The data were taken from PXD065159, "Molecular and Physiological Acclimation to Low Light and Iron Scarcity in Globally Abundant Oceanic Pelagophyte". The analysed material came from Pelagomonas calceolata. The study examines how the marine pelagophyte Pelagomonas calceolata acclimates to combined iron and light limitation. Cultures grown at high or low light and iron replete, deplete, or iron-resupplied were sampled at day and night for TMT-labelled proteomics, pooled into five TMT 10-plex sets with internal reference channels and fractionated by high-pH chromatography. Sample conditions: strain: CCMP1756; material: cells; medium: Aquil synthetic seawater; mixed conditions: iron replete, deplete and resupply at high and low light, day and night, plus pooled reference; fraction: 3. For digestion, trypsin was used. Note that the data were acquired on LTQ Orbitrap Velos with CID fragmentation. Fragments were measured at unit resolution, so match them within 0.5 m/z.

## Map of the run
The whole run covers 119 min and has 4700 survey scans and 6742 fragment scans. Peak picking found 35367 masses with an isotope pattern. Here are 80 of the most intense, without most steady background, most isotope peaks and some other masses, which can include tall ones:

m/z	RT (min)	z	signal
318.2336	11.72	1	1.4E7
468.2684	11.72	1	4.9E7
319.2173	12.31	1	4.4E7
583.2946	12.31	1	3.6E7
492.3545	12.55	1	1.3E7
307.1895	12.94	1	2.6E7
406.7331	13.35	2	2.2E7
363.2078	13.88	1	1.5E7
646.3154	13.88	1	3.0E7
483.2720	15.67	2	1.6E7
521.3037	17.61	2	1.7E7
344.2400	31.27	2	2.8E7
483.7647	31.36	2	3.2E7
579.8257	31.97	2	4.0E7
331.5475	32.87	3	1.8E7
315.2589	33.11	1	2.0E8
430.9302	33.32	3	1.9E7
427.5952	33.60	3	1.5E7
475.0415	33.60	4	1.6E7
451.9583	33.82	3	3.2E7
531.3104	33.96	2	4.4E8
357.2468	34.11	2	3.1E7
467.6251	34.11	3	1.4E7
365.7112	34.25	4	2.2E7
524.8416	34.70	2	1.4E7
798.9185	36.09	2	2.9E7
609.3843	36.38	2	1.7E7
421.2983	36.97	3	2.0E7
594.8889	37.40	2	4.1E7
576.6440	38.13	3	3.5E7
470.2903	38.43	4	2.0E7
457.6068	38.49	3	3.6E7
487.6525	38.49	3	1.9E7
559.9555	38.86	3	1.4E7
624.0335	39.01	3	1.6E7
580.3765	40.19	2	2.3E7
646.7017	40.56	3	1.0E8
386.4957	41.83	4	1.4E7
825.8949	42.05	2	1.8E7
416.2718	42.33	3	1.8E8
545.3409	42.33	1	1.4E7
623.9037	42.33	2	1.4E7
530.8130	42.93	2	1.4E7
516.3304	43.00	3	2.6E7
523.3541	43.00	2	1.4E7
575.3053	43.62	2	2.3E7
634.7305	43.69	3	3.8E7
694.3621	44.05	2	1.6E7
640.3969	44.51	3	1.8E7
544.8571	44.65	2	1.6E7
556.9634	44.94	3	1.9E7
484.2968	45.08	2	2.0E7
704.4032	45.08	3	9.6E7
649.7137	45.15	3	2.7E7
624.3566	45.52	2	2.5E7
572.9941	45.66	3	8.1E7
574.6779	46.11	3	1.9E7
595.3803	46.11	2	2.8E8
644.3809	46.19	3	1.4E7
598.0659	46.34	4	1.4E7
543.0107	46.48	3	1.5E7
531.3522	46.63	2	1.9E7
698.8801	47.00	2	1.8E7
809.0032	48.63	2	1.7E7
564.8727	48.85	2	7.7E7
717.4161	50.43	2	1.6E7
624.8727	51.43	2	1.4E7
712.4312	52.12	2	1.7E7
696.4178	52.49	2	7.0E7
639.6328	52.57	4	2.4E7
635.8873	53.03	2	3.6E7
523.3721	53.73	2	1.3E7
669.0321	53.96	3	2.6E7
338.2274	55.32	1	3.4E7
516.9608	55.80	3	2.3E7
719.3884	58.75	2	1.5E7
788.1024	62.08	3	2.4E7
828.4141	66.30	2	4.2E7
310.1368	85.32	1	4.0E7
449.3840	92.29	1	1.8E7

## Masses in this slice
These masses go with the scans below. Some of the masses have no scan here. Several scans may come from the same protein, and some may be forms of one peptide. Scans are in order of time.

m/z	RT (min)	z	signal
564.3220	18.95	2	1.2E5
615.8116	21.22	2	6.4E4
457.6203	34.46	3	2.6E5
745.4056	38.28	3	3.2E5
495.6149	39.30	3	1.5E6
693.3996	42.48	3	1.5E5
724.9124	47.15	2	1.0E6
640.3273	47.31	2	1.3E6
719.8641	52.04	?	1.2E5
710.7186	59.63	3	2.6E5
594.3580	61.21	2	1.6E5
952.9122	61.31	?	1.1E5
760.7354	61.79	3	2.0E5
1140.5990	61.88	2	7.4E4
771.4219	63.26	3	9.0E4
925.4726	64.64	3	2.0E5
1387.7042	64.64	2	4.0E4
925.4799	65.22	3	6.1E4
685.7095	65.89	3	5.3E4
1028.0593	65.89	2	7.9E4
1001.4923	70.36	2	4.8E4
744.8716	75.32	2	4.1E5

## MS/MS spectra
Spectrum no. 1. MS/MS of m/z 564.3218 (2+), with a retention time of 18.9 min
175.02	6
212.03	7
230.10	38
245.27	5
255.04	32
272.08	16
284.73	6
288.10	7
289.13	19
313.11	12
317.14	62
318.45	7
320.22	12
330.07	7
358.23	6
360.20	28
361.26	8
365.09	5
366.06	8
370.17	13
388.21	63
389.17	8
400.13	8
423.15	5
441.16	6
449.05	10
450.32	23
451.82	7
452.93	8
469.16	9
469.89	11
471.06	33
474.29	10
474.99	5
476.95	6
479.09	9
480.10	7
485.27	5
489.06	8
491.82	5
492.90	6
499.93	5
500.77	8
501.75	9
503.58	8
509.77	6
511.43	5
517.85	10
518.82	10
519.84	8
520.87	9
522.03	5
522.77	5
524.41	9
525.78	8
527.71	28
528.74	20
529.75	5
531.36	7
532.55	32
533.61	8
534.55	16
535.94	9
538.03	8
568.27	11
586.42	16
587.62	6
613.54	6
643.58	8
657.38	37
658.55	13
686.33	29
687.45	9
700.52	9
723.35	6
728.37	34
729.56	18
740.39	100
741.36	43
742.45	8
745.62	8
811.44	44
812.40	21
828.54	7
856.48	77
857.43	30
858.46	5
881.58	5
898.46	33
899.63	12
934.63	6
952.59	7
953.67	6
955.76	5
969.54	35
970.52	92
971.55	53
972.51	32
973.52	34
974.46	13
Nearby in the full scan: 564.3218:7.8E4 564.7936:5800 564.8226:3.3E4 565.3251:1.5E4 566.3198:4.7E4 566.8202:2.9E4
Peptide candidates: {"[TMT6plex]-SAPTAAQPR": 0.99}
Annotated peaks: 175.02 is y1; 272.08 is y2; 400.13 is y3; 471.06 is y4; 740.39 is y7; 811.44 is y8; 317.14 is b1; 388.21 is b2; 485.27 is b3; 586.42 is b4; 657.38 is b5; 728.37 is b6; 856.48 is b7; 723.35 is y7-NH3; 370.17 is b2-H2O; 568.27 is b4-H2O; 289.13 is a1; 360.20 is a2; 389.17 is b2 iso1; 587.62 is b4 iso1; 658.55 is b5 iso1; 729.56 is b6 iso1; 741.36 is y7 iso1; 812.40 is y8 iso1; 857.43 is b7 iso1

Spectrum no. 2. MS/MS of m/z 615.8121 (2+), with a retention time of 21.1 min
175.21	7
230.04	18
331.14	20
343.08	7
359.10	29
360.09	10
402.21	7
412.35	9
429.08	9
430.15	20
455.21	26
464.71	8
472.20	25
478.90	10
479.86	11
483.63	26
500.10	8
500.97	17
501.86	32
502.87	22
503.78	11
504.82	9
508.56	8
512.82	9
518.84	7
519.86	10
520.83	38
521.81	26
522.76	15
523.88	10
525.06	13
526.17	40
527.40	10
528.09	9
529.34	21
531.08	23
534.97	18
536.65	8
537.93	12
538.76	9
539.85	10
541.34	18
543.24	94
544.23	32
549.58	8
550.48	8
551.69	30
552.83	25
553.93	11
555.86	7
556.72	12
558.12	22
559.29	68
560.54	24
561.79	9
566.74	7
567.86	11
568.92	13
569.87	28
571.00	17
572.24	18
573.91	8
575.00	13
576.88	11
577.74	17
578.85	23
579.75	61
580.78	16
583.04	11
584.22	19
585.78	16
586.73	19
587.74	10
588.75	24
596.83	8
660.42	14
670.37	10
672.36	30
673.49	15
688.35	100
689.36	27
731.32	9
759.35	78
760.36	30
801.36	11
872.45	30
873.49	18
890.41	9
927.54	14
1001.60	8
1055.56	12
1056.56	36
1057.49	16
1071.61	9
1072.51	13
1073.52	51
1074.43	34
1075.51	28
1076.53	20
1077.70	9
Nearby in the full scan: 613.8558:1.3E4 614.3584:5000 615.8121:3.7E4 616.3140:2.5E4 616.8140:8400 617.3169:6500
Peptide candidates: {"[TMT6plex]-EAEEAPAER": 0.99}
Annotated peaks: 175.21 is y1; 472.20 is y4; 543.24 is y5; 672.36 is y6; 801.36 is y7; 872.45 is y8; 359.10 is b1; 430.15 is b2; 559.29 is b3; 688.35 is b4; 759.35 is b5; 927.54 is b7; 1056.56 is b8; 455.21 is y4-NH3; 541.34 is b3-H2O; 331.14 is a1; 402.21 is a2; 360.09 is b1 iso1; 544.23 is y5 iso1; 673.49 is y6 iso1; 689.36 is b4 iso1; 760.36 is b5 iso1; 873.49 is y8 iso1; 1057.49 is b8 iso1

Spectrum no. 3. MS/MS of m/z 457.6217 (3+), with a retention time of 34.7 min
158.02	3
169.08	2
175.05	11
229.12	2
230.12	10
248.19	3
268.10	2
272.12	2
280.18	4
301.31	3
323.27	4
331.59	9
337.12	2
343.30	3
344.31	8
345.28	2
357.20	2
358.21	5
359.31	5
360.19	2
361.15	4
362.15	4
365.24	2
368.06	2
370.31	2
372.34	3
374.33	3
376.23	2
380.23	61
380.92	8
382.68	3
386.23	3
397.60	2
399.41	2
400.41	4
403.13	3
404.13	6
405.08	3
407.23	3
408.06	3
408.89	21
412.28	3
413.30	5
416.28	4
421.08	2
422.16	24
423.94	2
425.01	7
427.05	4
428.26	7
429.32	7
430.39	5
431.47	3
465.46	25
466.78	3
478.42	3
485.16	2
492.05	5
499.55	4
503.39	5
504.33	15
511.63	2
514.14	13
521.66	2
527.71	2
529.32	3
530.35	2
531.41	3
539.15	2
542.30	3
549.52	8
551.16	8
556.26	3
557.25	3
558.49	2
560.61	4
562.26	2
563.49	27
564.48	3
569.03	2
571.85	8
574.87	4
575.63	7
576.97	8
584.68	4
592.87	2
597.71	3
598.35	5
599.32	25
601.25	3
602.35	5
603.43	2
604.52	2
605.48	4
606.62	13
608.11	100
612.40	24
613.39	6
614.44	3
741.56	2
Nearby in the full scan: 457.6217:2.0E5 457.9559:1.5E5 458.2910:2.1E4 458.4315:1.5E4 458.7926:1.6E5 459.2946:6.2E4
Peptide candidates: {"[TMT6plex]-K[TMT6plex]GDGIPVAR": 0.45}
Annotated peaks: 175.05 is y1; 612.40 is y6; 380.23 is b3++; 408.89 is b4++; 465.46 is b5++; 514.14 is b6++; 563.49 is b7++; 599.32 is b8++; 613.39 is y6 iso1

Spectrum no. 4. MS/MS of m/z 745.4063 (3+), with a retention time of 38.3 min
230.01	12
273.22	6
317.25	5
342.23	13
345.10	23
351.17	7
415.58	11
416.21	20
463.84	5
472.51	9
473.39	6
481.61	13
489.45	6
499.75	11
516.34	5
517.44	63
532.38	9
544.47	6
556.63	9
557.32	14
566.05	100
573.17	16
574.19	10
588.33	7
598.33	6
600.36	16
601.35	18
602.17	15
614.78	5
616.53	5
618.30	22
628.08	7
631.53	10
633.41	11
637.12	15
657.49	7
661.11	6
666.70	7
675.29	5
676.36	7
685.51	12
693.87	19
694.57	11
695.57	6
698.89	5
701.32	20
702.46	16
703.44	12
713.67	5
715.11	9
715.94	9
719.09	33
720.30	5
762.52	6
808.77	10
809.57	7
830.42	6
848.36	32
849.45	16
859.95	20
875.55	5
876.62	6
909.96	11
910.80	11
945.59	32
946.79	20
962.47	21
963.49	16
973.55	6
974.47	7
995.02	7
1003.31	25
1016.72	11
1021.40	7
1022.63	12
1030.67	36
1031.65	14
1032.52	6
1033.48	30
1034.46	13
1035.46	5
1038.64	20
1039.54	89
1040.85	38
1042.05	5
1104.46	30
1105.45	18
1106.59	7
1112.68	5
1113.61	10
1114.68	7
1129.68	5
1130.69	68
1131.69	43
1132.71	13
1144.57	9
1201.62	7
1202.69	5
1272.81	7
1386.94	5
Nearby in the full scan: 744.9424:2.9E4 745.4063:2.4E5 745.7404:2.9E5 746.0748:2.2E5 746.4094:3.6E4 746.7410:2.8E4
Peptide candidates: {"[TMT6plex]-DATTTENAAPASLETK[TMT6plex]R": 0.99}
Annotated peaks: 532.38 is y2; 633.41 is y3; 762.52 is y4; 875.55 is y5; 1130.69 is y8; 566.05 is y8++; 1272.81 is y10; 693.87 is y11++; 808.77 is y13++; 859.95 is y14++; 909.96 is y15++; 945.59 is y16++; 345.10 is b1; 416.21 is b2; 618.30 is b4; 848.36 is b6; 1104.46 is b9; 1030.67 is b16++; 1113.61 is y8-NH3; 600.36 is b4-H2O; 701.32 is b5-H2O; 830.42 is b6-H2O; 517.44 is b8++ or y7++; 601.35 is y9++ or b10++; 637.12 is y10++ or b11++; 962.47 is b7 or y6; 1033.48 is b8 or y7; 849.45 is b6 iso1; 1105.45 is b9 iso1; 1114.68 is y8-NH3 iso1; 1131.69 is y8 iso1

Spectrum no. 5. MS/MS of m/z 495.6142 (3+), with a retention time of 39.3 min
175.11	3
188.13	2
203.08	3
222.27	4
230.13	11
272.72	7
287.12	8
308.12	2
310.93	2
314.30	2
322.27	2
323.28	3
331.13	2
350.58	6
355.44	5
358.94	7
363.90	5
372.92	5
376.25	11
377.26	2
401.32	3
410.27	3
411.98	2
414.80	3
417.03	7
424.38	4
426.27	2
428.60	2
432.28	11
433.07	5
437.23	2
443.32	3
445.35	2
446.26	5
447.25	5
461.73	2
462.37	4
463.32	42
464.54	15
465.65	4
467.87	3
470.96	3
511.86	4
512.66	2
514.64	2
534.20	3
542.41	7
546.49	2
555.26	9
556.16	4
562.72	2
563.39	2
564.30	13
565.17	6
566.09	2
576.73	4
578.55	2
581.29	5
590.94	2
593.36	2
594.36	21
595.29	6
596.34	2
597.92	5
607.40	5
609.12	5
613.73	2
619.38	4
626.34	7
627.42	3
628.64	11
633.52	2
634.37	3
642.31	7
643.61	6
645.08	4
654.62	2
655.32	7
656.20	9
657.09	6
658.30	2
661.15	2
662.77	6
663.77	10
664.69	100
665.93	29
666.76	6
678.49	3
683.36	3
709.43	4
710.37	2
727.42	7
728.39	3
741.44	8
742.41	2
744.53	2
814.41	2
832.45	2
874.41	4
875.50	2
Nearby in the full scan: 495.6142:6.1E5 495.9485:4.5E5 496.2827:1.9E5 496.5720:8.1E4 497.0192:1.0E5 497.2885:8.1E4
Peptide candidates: {"[TMT6plex]-GREATFMSK[TMT6plex]": 0.99}
Annotated peaks: 376.25 is y1; 463.32 is y2; 594.36 is y3; 741.44 is y4; 443.32 is b2; 445.35 is y2-H2O; 555.26 is b8++ or b3-NH3; 377.26 is y1 iso1; 595.29 is y3 iso1; 742.41 is y4 iso1

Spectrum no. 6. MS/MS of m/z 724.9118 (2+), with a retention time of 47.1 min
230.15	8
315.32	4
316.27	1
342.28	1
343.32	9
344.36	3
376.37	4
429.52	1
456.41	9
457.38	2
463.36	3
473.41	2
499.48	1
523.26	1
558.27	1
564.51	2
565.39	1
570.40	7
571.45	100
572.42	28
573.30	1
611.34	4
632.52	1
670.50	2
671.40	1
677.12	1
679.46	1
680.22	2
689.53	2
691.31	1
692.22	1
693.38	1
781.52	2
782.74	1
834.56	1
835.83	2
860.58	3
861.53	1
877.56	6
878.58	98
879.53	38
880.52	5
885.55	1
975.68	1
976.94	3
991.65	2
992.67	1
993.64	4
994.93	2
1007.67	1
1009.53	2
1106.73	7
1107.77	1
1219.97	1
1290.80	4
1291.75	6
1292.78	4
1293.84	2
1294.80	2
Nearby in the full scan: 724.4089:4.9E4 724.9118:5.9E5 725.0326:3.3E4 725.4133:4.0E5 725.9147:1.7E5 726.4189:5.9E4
Peptide candidates: {"[TMT6plex]-ILDPGC[Carbamidomethyl]TSK[TMT6plex]": 0.99}
Annotated peaks: 376.37 is y1; 463.36 is y2; 564.51 is y3; 878.58 is y6; 993.64 is y7; 1106.73 is y8; 343.32 is b1; 456.41 is b2; 571.45 is b3; 885.55 is b6; 860.58 is y6-H2O; 315.32 is a1; 457.38 is b2 iso1; 572.42 is b3 iso1; 879.53 is y6 iso1; 1107.77 is y8 iso1

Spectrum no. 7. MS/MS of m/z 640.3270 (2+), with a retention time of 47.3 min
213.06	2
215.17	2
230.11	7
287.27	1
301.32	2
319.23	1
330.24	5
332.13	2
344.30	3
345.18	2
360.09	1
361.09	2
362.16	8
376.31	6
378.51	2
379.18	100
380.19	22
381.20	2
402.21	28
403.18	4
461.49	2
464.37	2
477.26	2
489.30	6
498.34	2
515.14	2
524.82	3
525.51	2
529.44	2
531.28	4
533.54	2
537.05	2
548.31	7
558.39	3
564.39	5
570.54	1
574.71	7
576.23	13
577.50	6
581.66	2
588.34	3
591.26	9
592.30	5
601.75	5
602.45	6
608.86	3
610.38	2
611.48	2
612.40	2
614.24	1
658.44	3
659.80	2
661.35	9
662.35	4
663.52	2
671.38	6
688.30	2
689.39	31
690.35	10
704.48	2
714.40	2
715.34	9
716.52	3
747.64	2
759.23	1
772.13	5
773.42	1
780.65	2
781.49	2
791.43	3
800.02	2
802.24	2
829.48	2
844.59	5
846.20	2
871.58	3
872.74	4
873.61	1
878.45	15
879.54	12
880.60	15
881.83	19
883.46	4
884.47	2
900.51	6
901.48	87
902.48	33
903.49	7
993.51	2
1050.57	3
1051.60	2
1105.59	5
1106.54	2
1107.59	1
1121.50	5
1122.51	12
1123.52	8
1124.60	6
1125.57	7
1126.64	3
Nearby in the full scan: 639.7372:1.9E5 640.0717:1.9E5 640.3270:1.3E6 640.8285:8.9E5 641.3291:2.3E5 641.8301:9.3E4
Peptide candidates: {"[TMT6plex]-GDSSLPDFGR": 0.99}
Annotated peaks: 379.18 is y3; 591.26 is y5; 791.43 is y7; 878.45 is y8; 402.21 is b2; 489.30 is b3; 576.23 is b4; 689.39 is b5; 901.48 is b7; 1105.59 is b9; 215.17 is y2-NH3; 362.16 is y3-NH3; 558.39 is b4-H2O; 671.38 is b5-H2O; 883.46 is b7-H2O; 548.31 is a4; 661.35 is a5; 380.19 is y3 iso1; 403.18 is b2 iso1; 690.35 is b5 iso1; 884.47 is b7-H2O iso1; 902.48 is b7 iso1; 1106.54 is b9 iso1

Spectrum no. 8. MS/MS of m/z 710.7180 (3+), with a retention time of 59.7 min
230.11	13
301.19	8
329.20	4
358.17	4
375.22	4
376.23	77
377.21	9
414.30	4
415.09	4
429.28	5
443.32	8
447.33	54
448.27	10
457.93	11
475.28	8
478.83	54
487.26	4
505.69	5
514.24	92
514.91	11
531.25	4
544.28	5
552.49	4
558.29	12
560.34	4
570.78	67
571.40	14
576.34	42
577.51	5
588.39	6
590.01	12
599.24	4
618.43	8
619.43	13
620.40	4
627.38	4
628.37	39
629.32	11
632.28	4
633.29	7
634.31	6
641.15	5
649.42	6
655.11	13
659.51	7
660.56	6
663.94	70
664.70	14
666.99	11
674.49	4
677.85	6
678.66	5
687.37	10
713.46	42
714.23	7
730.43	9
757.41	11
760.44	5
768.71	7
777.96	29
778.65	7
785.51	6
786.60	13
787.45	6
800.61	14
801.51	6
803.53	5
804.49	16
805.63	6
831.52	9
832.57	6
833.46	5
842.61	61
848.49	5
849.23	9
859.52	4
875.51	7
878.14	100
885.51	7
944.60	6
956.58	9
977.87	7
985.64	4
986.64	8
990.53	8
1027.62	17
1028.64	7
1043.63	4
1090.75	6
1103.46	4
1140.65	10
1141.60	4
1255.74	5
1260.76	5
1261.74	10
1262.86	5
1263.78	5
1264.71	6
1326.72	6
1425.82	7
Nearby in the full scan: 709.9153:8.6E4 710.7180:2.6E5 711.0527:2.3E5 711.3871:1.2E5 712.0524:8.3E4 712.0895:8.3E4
Peptide candidates: {"[TMT6plex]-AADAAQQAALDAVEEAK[TMT6plex]": 0.99}
Annotated peaks: 376.23 is y1; 447.33 is y2; 576.34 is y3; 804.49 is y5; 875.51 is y6; 990.53 is y7; 552.49 is y8++; 301.19 is b1; 487.26 is b3; 558.29 is b4; 757.41 is b6; 885.51 is b7; 443.32 is b7++; 956.58 is b8; 478.83 is b8++; 1027.62 is b9; 514.24 is b9++; 1140.65 is b10; 570.78 is b10++; 1255.74 is b11; 628.37 is b11++; 1326.72 is b12; 663.94 is b12++; 1425.82 is b13; 713.46 is b13++; 842.61 is b15++; 878.14 is b16++; 619.43 is b11-H2O++; 655.11 is b12-H2O++; 687.37 is y11++ or y4-H2O; 777.96 is b14++ or y13-H2O++; 377.21 is y1 iso1; 448.27 is y2 iso1; 577.51 is y3 iso1; 805.63 is y5 iso1; 1028.64 is b9 iso1; 1141.60 is b10 iso1

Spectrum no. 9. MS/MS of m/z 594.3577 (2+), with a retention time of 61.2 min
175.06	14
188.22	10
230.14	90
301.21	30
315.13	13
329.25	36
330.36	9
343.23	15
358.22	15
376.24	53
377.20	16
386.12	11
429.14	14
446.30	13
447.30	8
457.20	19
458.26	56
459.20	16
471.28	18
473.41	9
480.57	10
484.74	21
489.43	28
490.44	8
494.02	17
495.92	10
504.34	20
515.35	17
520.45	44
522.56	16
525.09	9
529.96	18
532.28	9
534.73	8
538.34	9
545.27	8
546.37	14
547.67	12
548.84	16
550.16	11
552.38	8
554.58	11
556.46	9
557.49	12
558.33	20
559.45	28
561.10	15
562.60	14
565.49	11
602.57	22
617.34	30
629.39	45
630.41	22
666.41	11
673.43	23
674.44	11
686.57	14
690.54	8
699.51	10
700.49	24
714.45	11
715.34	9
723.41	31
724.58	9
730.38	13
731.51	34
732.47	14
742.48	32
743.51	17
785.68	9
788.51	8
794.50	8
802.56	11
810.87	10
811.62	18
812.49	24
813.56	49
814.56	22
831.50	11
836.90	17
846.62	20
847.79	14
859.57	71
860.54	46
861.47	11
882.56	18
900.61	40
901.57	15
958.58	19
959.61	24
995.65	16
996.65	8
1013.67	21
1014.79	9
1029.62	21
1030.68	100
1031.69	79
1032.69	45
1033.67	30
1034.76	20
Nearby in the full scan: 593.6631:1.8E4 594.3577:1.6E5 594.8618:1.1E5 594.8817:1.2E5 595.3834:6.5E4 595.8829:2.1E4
Peptide candidates: {"[TMT6plex]-VWNLASLR": 0.99}
Annotated peaks: 175.06 is y1; 446.30 is y4; 559.45 is y5; 673.43 is y6; 859.57 is y7; 329.25 is b1; 515.35 is b2; 629.39 is b3; 742.48 is b4; 813.56 is b5; 900.61 is b6; 1013.67 is b7; 358.22 is y3-NH3; 882.56 is b6-H2O; 995.65 is b7-H2O; 301.21 is a1; 630.41 is b3 iso1; 674.44 is y6 iso1; 743.51 is b4 iso1; 814.56 is b5 iso1; 860.54 is y7 iso1; 901.57 is b6 iso1; 1014.79 is b7 iso1

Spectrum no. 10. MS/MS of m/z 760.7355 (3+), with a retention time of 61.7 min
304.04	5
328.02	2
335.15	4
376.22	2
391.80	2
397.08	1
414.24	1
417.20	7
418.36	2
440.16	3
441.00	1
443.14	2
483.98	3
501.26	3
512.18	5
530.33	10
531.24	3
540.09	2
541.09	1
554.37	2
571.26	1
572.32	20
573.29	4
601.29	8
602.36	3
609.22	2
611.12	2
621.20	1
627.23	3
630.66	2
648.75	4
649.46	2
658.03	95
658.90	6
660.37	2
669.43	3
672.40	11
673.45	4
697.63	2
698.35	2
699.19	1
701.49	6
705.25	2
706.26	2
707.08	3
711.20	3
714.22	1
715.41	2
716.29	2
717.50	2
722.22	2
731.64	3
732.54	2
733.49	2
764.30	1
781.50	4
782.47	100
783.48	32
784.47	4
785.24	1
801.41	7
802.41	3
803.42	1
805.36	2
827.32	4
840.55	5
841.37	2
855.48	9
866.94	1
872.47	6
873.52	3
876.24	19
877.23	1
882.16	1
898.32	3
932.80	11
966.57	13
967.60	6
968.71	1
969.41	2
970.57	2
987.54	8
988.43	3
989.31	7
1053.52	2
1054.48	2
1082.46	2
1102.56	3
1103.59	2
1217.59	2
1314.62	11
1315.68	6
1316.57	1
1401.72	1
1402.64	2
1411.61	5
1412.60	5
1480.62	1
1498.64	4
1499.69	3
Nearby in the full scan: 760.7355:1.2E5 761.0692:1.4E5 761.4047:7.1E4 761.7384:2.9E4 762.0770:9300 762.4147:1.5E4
Peptide candidates: {"[TMT6plex]-ALSAPLPSPDDDAEAALLER": 0.99}
Annotated peaks: 417.20 is y3; 530.33 is y4; 601.29 is y5; 672.40 is y6; 801.41 is y7; 872.47 is y8; 987.54 is y9; 1102.56 is y10; 1217.59 is y11; 1314.62 is y12; 658.03 is y12++; 701.49 is y13++; 1498.64 is y14; 501.26 is b3; 572.32 is b4; 669.43 is b5; 782.47 is b6; 966.57 is b8; 840.55 is b15++; 876.24 is b16++; 932.80 is b17++; 554.37 is b4-H2O; 418.36 is y3 iso1; 531.24 is y4 iso1; 573.29 is b4 iso1; 602.36 is y5 iso1; 673.45 is y6 iso1; 783.48 is b6 iso1; 802.41 is y7 iso1; 873.52 is y8 iso1; 967.60 is b8 iso1; 988.43 is y9 iso1; 1103.59 is y10 iso1; 1315.68 is y12 iso1; 1499.69 is y14 iso1

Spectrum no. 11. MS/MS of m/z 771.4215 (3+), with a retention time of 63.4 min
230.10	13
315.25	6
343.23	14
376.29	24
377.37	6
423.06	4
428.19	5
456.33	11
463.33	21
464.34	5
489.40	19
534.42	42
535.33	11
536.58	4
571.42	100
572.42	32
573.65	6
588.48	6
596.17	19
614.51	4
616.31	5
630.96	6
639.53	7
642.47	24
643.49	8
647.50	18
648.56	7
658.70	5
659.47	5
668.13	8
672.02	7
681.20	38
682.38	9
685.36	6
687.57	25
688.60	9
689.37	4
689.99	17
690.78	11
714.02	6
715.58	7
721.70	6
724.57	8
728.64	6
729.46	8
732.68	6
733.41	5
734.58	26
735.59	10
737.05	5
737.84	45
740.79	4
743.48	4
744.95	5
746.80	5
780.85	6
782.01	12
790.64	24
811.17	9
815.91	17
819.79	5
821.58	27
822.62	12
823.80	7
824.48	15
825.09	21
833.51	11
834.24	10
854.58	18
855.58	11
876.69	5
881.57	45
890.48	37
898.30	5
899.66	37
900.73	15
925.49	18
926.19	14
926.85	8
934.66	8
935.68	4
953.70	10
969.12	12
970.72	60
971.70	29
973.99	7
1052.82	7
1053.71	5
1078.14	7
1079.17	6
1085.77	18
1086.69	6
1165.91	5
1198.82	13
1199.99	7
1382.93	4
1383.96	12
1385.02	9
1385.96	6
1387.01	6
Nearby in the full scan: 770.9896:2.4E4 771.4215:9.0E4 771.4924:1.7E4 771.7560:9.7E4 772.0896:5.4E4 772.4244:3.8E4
Peptide candidates: {"[TMT6plex]-DRDVEAFQSTLSSLASK[TMT6plex]": 0.99}
Annotated peaks: 376.29 is y1; 463.33 is y2; 534.42 is y3; 647.50 is y4; 734.58 is y5; 821.58 is y6; 934.66 is y7; 616.31 is b3; 715.58 is b4; 596.17 is b8++; 639.53 is b9++; 689.99 is b10++; 833.51 is b13++; 925.49 is b15++; 969.12 is b16++; 824.48 is b13-H2O++; 588.48 is a3; 377.37 is y1 iso1; 464.34 is y2 iso1; 535.33 is y3 iso1; 648.56 is y4 iso1; 735.59 is y5 iso1; 822.62 is y6 iso1; 935.68 is y7 iso1

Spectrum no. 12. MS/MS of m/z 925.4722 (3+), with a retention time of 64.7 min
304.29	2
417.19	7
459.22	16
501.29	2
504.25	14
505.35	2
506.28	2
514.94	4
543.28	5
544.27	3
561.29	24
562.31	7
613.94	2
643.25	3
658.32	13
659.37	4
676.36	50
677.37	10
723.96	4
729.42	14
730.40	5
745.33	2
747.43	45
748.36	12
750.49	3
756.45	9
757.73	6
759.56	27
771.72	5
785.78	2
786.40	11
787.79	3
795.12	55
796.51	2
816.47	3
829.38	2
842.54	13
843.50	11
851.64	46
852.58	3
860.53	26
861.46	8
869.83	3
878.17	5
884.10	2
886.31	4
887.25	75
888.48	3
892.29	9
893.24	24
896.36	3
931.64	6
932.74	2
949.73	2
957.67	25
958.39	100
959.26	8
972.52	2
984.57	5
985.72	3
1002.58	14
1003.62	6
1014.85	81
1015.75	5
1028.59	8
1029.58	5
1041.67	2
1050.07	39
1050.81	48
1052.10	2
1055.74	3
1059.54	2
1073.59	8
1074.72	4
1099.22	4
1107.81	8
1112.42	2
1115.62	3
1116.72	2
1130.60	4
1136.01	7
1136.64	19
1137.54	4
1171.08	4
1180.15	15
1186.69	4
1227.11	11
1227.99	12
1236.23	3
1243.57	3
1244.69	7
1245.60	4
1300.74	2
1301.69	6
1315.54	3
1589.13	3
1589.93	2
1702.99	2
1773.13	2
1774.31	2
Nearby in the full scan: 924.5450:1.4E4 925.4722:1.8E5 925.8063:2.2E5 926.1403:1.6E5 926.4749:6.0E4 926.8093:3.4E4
Peptide candidates: {"[TMT6plex]-TQPSLSNASESDAALAAALADGSLER": 0.99}
Annotated peaks: 304.29 is y2; 417.19 is y3; 504.25 is y4; 561.29 is y5; 676.36 is y6; 747.43 is y7; 860.53 is y8; 931.64 is y9; 1002.58 is y10; 1073.59 is y11; 1186.69 is y12; 459.22 is b2; 756.45 is b5; 1028.59 is b8; 1115.62 is b9; 1244.69 is b10; 759.56 is b13++; 795.12 is b14++; 851.64 is b15++; 887.25 is b16++; 958.39 is b18++; 1014.85 is b19++; 1050.07 is b20++; 1107.81 is b21++; 1236.23 is b24++; 543.28 is y5-H2O; 658.32 is y6-H2O; 729.42 is y7-H2O; 984.57 is y10-H2O; 750.49 is b13-H2O++; 1227.11 is b24-H2O++; 842.54 is b15-H2O++ or y8-H2O; 957.67 is b7 or y20-H2O++; 505.35 is y4 iso1; 562.31 is y5 iso1; 677.37 is y6 iso1; 748.36 is y7 iso1; 861.46 is y8 iso1; 932.74 is y9 iso1; 985.72 is y10-H2O iso1; 1003.62 is y10 iso1; 1029.58 is b8 iso1; 1074.72 is y11 iso1; 1116.72 is b9 iso1; 1245.60 is b10 iso1

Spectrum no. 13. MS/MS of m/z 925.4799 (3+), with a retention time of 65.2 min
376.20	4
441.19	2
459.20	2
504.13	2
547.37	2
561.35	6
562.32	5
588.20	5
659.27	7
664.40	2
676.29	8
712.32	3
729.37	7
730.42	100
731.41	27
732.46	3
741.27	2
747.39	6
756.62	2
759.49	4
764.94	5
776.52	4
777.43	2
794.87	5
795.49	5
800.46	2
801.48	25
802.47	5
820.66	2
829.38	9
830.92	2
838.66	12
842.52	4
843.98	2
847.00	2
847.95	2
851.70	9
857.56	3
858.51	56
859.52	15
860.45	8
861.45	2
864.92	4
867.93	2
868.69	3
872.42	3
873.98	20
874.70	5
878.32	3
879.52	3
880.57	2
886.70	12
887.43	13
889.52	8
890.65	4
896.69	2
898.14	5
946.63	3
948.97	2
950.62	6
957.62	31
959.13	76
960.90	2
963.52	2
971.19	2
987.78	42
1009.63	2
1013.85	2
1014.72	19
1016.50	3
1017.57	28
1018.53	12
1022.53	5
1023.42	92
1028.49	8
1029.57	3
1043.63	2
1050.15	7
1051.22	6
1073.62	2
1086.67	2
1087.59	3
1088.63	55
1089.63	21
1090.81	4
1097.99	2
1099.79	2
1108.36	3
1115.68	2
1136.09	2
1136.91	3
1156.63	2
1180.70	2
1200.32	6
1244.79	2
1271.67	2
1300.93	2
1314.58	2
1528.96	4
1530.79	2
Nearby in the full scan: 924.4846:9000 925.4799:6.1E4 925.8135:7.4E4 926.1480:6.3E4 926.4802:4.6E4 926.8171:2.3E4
Same precursor as scan 12. Shared peaks include scan 12's b14++, b15++, b16++, b19++, b20++, y5, y6 and y7.
Peptide candidates: {"[TMT6plex]-TQPSLSNASESDAALAAALADGSLER": 0.90}
Annotated peaks: 561.35 is y5; 676.29 is y6; 747.39 is y7; 1530.79 is y16; 873.98 is y18++; 957.62 is b7; 1028.49 is b8; 759.49 is b13++; 794.87 is b14++; 851.70 is b15++; 887.43 is b16++; 1014.72 is b19++; 1050.15 is b20++; 659.27 is y6-NH3; 729.37 is y7-H2O; 730.42 is y7-NH3; 731.41 is y7-NH3 iso1; 1029.57 is b8 iso1

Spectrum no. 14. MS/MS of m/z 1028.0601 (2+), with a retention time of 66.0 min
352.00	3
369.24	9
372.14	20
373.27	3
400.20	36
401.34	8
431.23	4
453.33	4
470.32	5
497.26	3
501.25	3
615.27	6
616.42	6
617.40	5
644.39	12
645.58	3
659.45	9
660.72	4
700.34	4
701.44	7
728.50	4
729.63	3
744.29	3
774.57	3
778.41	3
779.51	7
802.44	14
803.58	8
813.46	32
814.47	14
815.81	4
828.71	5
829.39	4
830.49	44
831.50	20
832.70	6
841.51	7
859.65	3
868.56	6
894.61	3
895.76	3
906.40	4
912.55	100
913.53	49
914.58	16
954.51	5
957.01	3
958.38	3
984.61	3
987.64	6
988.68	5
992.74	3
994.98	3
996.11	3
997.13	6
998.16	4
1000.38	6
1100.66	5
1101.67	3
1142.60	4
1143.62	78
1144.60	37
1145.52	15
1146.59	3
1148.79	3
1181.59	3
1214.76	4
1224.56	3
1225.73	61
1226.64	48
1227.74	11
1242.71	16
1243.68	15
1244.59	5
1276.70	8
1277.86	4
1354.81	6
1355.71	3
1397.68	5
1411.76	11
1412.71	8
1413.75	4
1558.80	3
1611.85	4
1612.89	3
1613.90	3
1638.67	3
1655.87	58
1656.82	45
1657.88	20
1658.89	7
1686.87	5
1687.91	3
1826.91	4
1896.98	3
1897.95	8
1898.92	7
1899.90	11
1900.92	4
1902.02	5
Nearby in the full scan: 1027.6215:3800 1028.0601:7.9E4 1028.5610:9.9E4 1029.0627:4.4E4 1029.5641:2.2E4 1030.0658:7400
Peptide candidates: {"[TMT6plex]-GLPFGEPTDVPVFTPPR": 0.99}
Annotated peaks: 369.24 is y3; 470.32 is y4; 617.40 is y5; 813.46 is y7; 912.55 is y8; 1225.73 is y11; 1354.81 is y12; 1411.76 is y13; 1558.80 is y14; 1655.87 is y15; 400.20 is b2; 497.26 is b3; 644.39 is b4; 701.44 is b5; 830.49 is b6; 1143.62 is b9; 1242.71 is b10; 1686.87 is b14; 453.33 is y4-NH3; 894.61 is y8-H2O; 616.42 is a4; 802.44 is a6; 401.34 is b2 iso1; 645.58 is b4 iso1; 814.47 is y7 iso1; 831.50 is b6 iso1; 913.53 is y8 iso1; 1144.60 is b9 iso1; 1226.64 is y11 iso1; 1243.68 is b10 iso1; 1355.71 is y12 iso1; 1412.71 is y13 iso1; 1656.82 is y15 iso1; 1687.91 is b14 iso1

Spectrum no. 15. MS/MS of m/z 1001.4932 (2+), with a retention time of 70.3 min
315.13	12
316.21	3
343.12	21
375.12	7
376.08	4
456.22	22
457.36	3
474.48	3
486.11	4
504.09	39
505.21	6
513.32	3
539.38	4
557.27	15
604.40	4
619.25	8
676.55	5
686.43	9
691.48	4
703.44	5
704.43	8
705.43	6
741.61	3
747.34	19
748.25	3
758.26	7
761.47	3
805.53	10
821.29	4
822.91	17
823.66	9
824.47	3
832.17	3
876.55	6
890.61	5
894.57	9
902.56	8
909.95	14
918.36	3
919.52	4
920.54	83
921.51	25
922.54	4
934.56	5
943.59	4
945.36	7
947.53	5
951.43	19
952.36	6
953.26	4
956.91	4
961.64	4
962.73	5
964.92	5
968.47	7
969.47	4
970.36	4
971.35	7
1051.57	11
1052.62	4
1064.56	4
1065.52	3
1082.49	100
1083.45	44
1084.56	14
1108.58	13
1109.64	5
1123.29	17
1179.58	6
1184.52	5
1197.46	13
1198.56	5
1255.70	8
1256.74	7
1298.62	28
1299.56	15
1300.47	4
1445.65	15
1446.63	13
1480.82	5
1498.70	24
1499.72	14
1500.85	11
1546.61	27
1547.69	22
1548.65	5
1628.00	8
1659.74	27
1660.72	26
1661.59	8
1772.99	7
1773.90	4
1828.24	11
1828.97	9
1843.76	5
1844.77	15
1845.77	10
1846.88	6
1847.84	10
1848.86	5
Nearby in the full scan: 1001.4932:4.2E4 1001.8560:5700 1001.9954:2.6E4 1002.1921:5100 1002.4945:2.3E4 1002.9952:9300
Peptide candidates: {"[TMT6plex]-ILTFTDMGFGADEAER": 0.99}
Annotated peaks: 375.12 is y3; 504.09 is y4; 619.25 is y5; 747.34 is y7; 894.57 is y8; 951.43 is y9; 1082.49 is y10; 1197.46 is y11; 1298.62 is y12; 1445.65 is y13; 1546.61 is y14; 1659.74 is y15; 343.12 is b1; 456.22 is b2; 557.27 is b3; 704.43 is b4; 805.53 is b5; 920.54 is b6; 1051.57 is b7; 1108.58 is b8; 1255.70 is b9; 1498.70 is b12; 539.38 is b3-H2O; 686.43 is b4-H2O; 902.56 is b6-H2O; 1480.82 is b12-H2O; 315.13 is a1; 676.55 is a4; 457.36 is b2 iso1; 505.21 is y4 iso1; 748.25 is y7 iso1; 921.51 is b6 iso1; 952.36 is y9 iso1; 1052.62 is b7 iso1; 1083.45 is y10 iso1; 1109.64 is b8 iso1; 1198.56 is y11 iso1; 1256.74 is b9 iso1; 1299.56 is y12 iso1; 1446.63 is y13 iso1; 1499.72 is b12 iso1; 1547.69 is y14 iso1; 1660.72 is y15 iso1

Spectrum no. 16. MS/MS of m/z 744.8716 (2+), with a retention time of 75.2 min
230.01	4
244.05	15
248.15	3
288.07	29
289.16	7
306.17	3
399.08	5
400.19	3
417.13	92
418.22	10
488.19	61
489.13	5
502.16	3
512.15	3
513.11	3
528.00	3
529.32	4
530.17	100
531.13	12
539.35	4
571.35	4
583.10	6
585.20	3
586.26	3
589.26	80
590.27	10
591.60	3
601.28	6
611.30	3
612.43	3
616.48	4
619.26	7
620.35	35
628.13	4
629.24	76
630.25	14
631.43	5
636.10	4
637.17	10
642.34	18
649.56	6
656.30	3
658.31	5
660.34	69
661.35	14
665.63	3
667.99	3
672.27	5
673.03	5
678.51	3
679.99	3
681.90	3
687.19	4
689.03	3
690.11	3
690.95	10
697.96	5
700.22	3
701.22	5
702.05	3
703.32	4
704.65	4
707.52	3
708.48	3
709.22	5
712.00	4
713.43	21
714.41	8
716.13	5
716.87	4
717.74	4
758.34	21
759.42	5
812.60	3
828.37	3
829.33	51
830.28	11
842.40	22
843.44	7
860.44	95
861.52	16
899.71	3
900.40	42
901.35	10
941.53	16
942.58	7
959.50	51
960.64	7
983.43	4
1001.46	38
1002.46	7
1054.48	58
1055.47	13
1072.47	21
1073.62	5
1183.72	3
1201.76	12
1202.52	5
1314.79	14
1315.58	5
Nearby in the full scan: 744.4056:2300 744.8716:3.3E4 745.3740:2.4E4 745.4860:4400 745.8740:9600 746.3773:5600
Peptide candidates: {"[Acetyl]-MDQLVEAATAEIR": 0.99}
Annotated peaks: 288.07 is y2; 488.19 is y4; 589.26 is y5; 660.34 is y6; 860.44 is y8; 959.50 is y9; 530.17 is b4; 629.24 is b5; 758.34 is b6; 829.33 is b7; 900.40 is b8; 1001.46 is b9; 1072.47 is b10; 1314.79 is b12; 571.35 is y5-H2O; 642.34 is y6-H2O; 713.43 is y7-H2O; 842.40 is y8-H2O; 941.53 is y9-H2O; 399.08 is b3-H2O; 512.15 is b4-H2O; 513.11 is b4-NH3; 611.30 is b5-H2O; 983.43 is b9-H2O; 1054.48 is b10-H2O; 502.16 is a4; 601.28 is a5; 417.13 is b3 or y3; 489.13 is y4 iso1; 531.13 is b4 iso1; 590.27 is y5 iso1; 630.25 is b5 iso1; 661.35 is y6 iso1; 759.42 is b6 iso1; 830.28 is b7 iso1; 861.52 is y8 iso1; 901.35 is b8 iso1; 942.58 is y9-H2O iso1; 960.64 is y9 iso1; 1002.46 is b9 iso1; 1073.62 is b10 iso1

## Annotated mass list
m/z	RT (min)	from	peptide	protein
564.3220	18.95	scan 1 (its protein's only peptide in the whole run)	[TMT6plex]-SAPTAAQPR	Glycosyl transferase CAP10 domain-containing protein (A0A8J2WYE9) (rests on one peptide)
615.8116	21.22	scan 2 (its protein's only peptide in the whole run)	[TMT6plex]-EAEEAPAER	PDZ domain-containing protein (A0A8J2WWR7) (rests on one peptide)
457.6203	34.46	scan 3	[TMT6plex]-K[TMT6plex]GDGIPVAR (only a guess)	Uncharacterized protein (A0A7S4E3U7), if the peptide is right
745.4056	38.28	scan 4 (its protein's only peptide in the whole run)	[TMT6plex]-DATTTENAAPASLETK[TMT6plex]R	CCHC-type domain-containing protein (A0A8J2SIC7) (rests on one peptide)
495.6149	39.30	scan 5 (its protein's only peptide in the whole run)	[TMT6plex]-GREATFMSK[TMT6plex]	Uncharacterized protein (A0A7S4EBH6) (rests on one peptide)
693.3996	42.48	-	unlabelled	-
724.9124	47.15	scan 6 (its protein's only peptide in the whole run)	[TMT6plex]-ILDPGC[Carbamidomethyl]TSK[TMT6plex]	3-phosphoshikimate 1-carboxyvinyltransferase (A0A8J2WHE2) (rests on one peptide)
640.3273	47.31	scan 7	[TMT6plex]-GDSSLPDFGR	Uncharacterized protein (A0A7S4E3U7)
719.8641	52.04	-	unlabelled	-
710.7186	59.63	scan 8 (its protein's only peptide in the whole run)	[TMT6plex]-AADAAQQAALDAVEEAK[TMT6plex]	Uncharacterized protein (A0A8J2SPY7) (rests on one peptide)
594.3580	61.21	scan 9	[TMT6plex]-VWNLASLR	SET domain-containing protein (A0A8J2S8Z3)
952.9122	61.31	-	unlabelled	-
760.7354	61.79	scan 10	[TMT6plex]-ALSAPLPSPDDDAEAALLER	SET domain-containing protein (A0A8J2S8Z3)
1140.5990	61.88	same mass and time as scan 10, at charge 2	[TMT6plex]-ALSAPLPSPDDDAEAALLER	SET domain-containing protein (A0A8J2S8Z3)
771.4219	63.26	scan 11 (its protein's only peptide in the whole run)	[TMT6plex]-DRDVEAFQSTLSSLASK[TMT6plex]	HSA domain-containing protein (A0A8J2SNV1) (rests on one peptide)
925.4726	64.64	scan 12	[TMT6plex]-TQPSLSNASESDAALAAALADGSLER	VHS domain-containing protein (A0A8J2X0G8)
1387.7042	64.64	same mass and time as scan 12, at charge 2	[TMT6plex]-TQPSLSNASESDAALAAALADGSLER	VHS domain-containing protein (A0A8J2X0G8)
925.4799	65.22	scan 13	[TMT6plex]-TQPSLSNASESDAALAAALADGSLER	VHS domain-containing protein (A0A8J2X0G8)
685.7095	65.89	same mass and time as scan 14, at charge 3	[TMT6plex]-GLPFGEPTDVPVFTPPR	VHS domain-containing protein (A0A8J2X0G8)
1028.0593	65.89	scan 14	[TMT6plex]-GLPFGEPTDVPVFTPPR	VHS domain-containing protein (A0A8J2X0G8)
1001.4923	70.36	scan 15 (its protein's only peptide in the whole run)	[TMT6plex]-ILTFTDMGFGADEAER	UBA domain-containing protein (A0A8J2SCK2) (rests on one peptide)
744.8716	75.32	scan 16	[Acetyl]-MDQLVEAATAEIR	VHS domain-containing protein (A0A8J2X0G8)

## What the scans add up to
- Scans 9 and 10: 2 peptides of SET domain-containing protein (PECAL_2P09570, A0A8J2S8Z3). These scans cover residues 252-259 and 294-313 of its 341 residues.
- Scans 12, 13, 14 and 16: 3 peptides of VHS domain-containing protein (PECAL_4P23260, A0A8J2X0G8). These scans cover residues 1-13 and 132-174 of its 327 residues.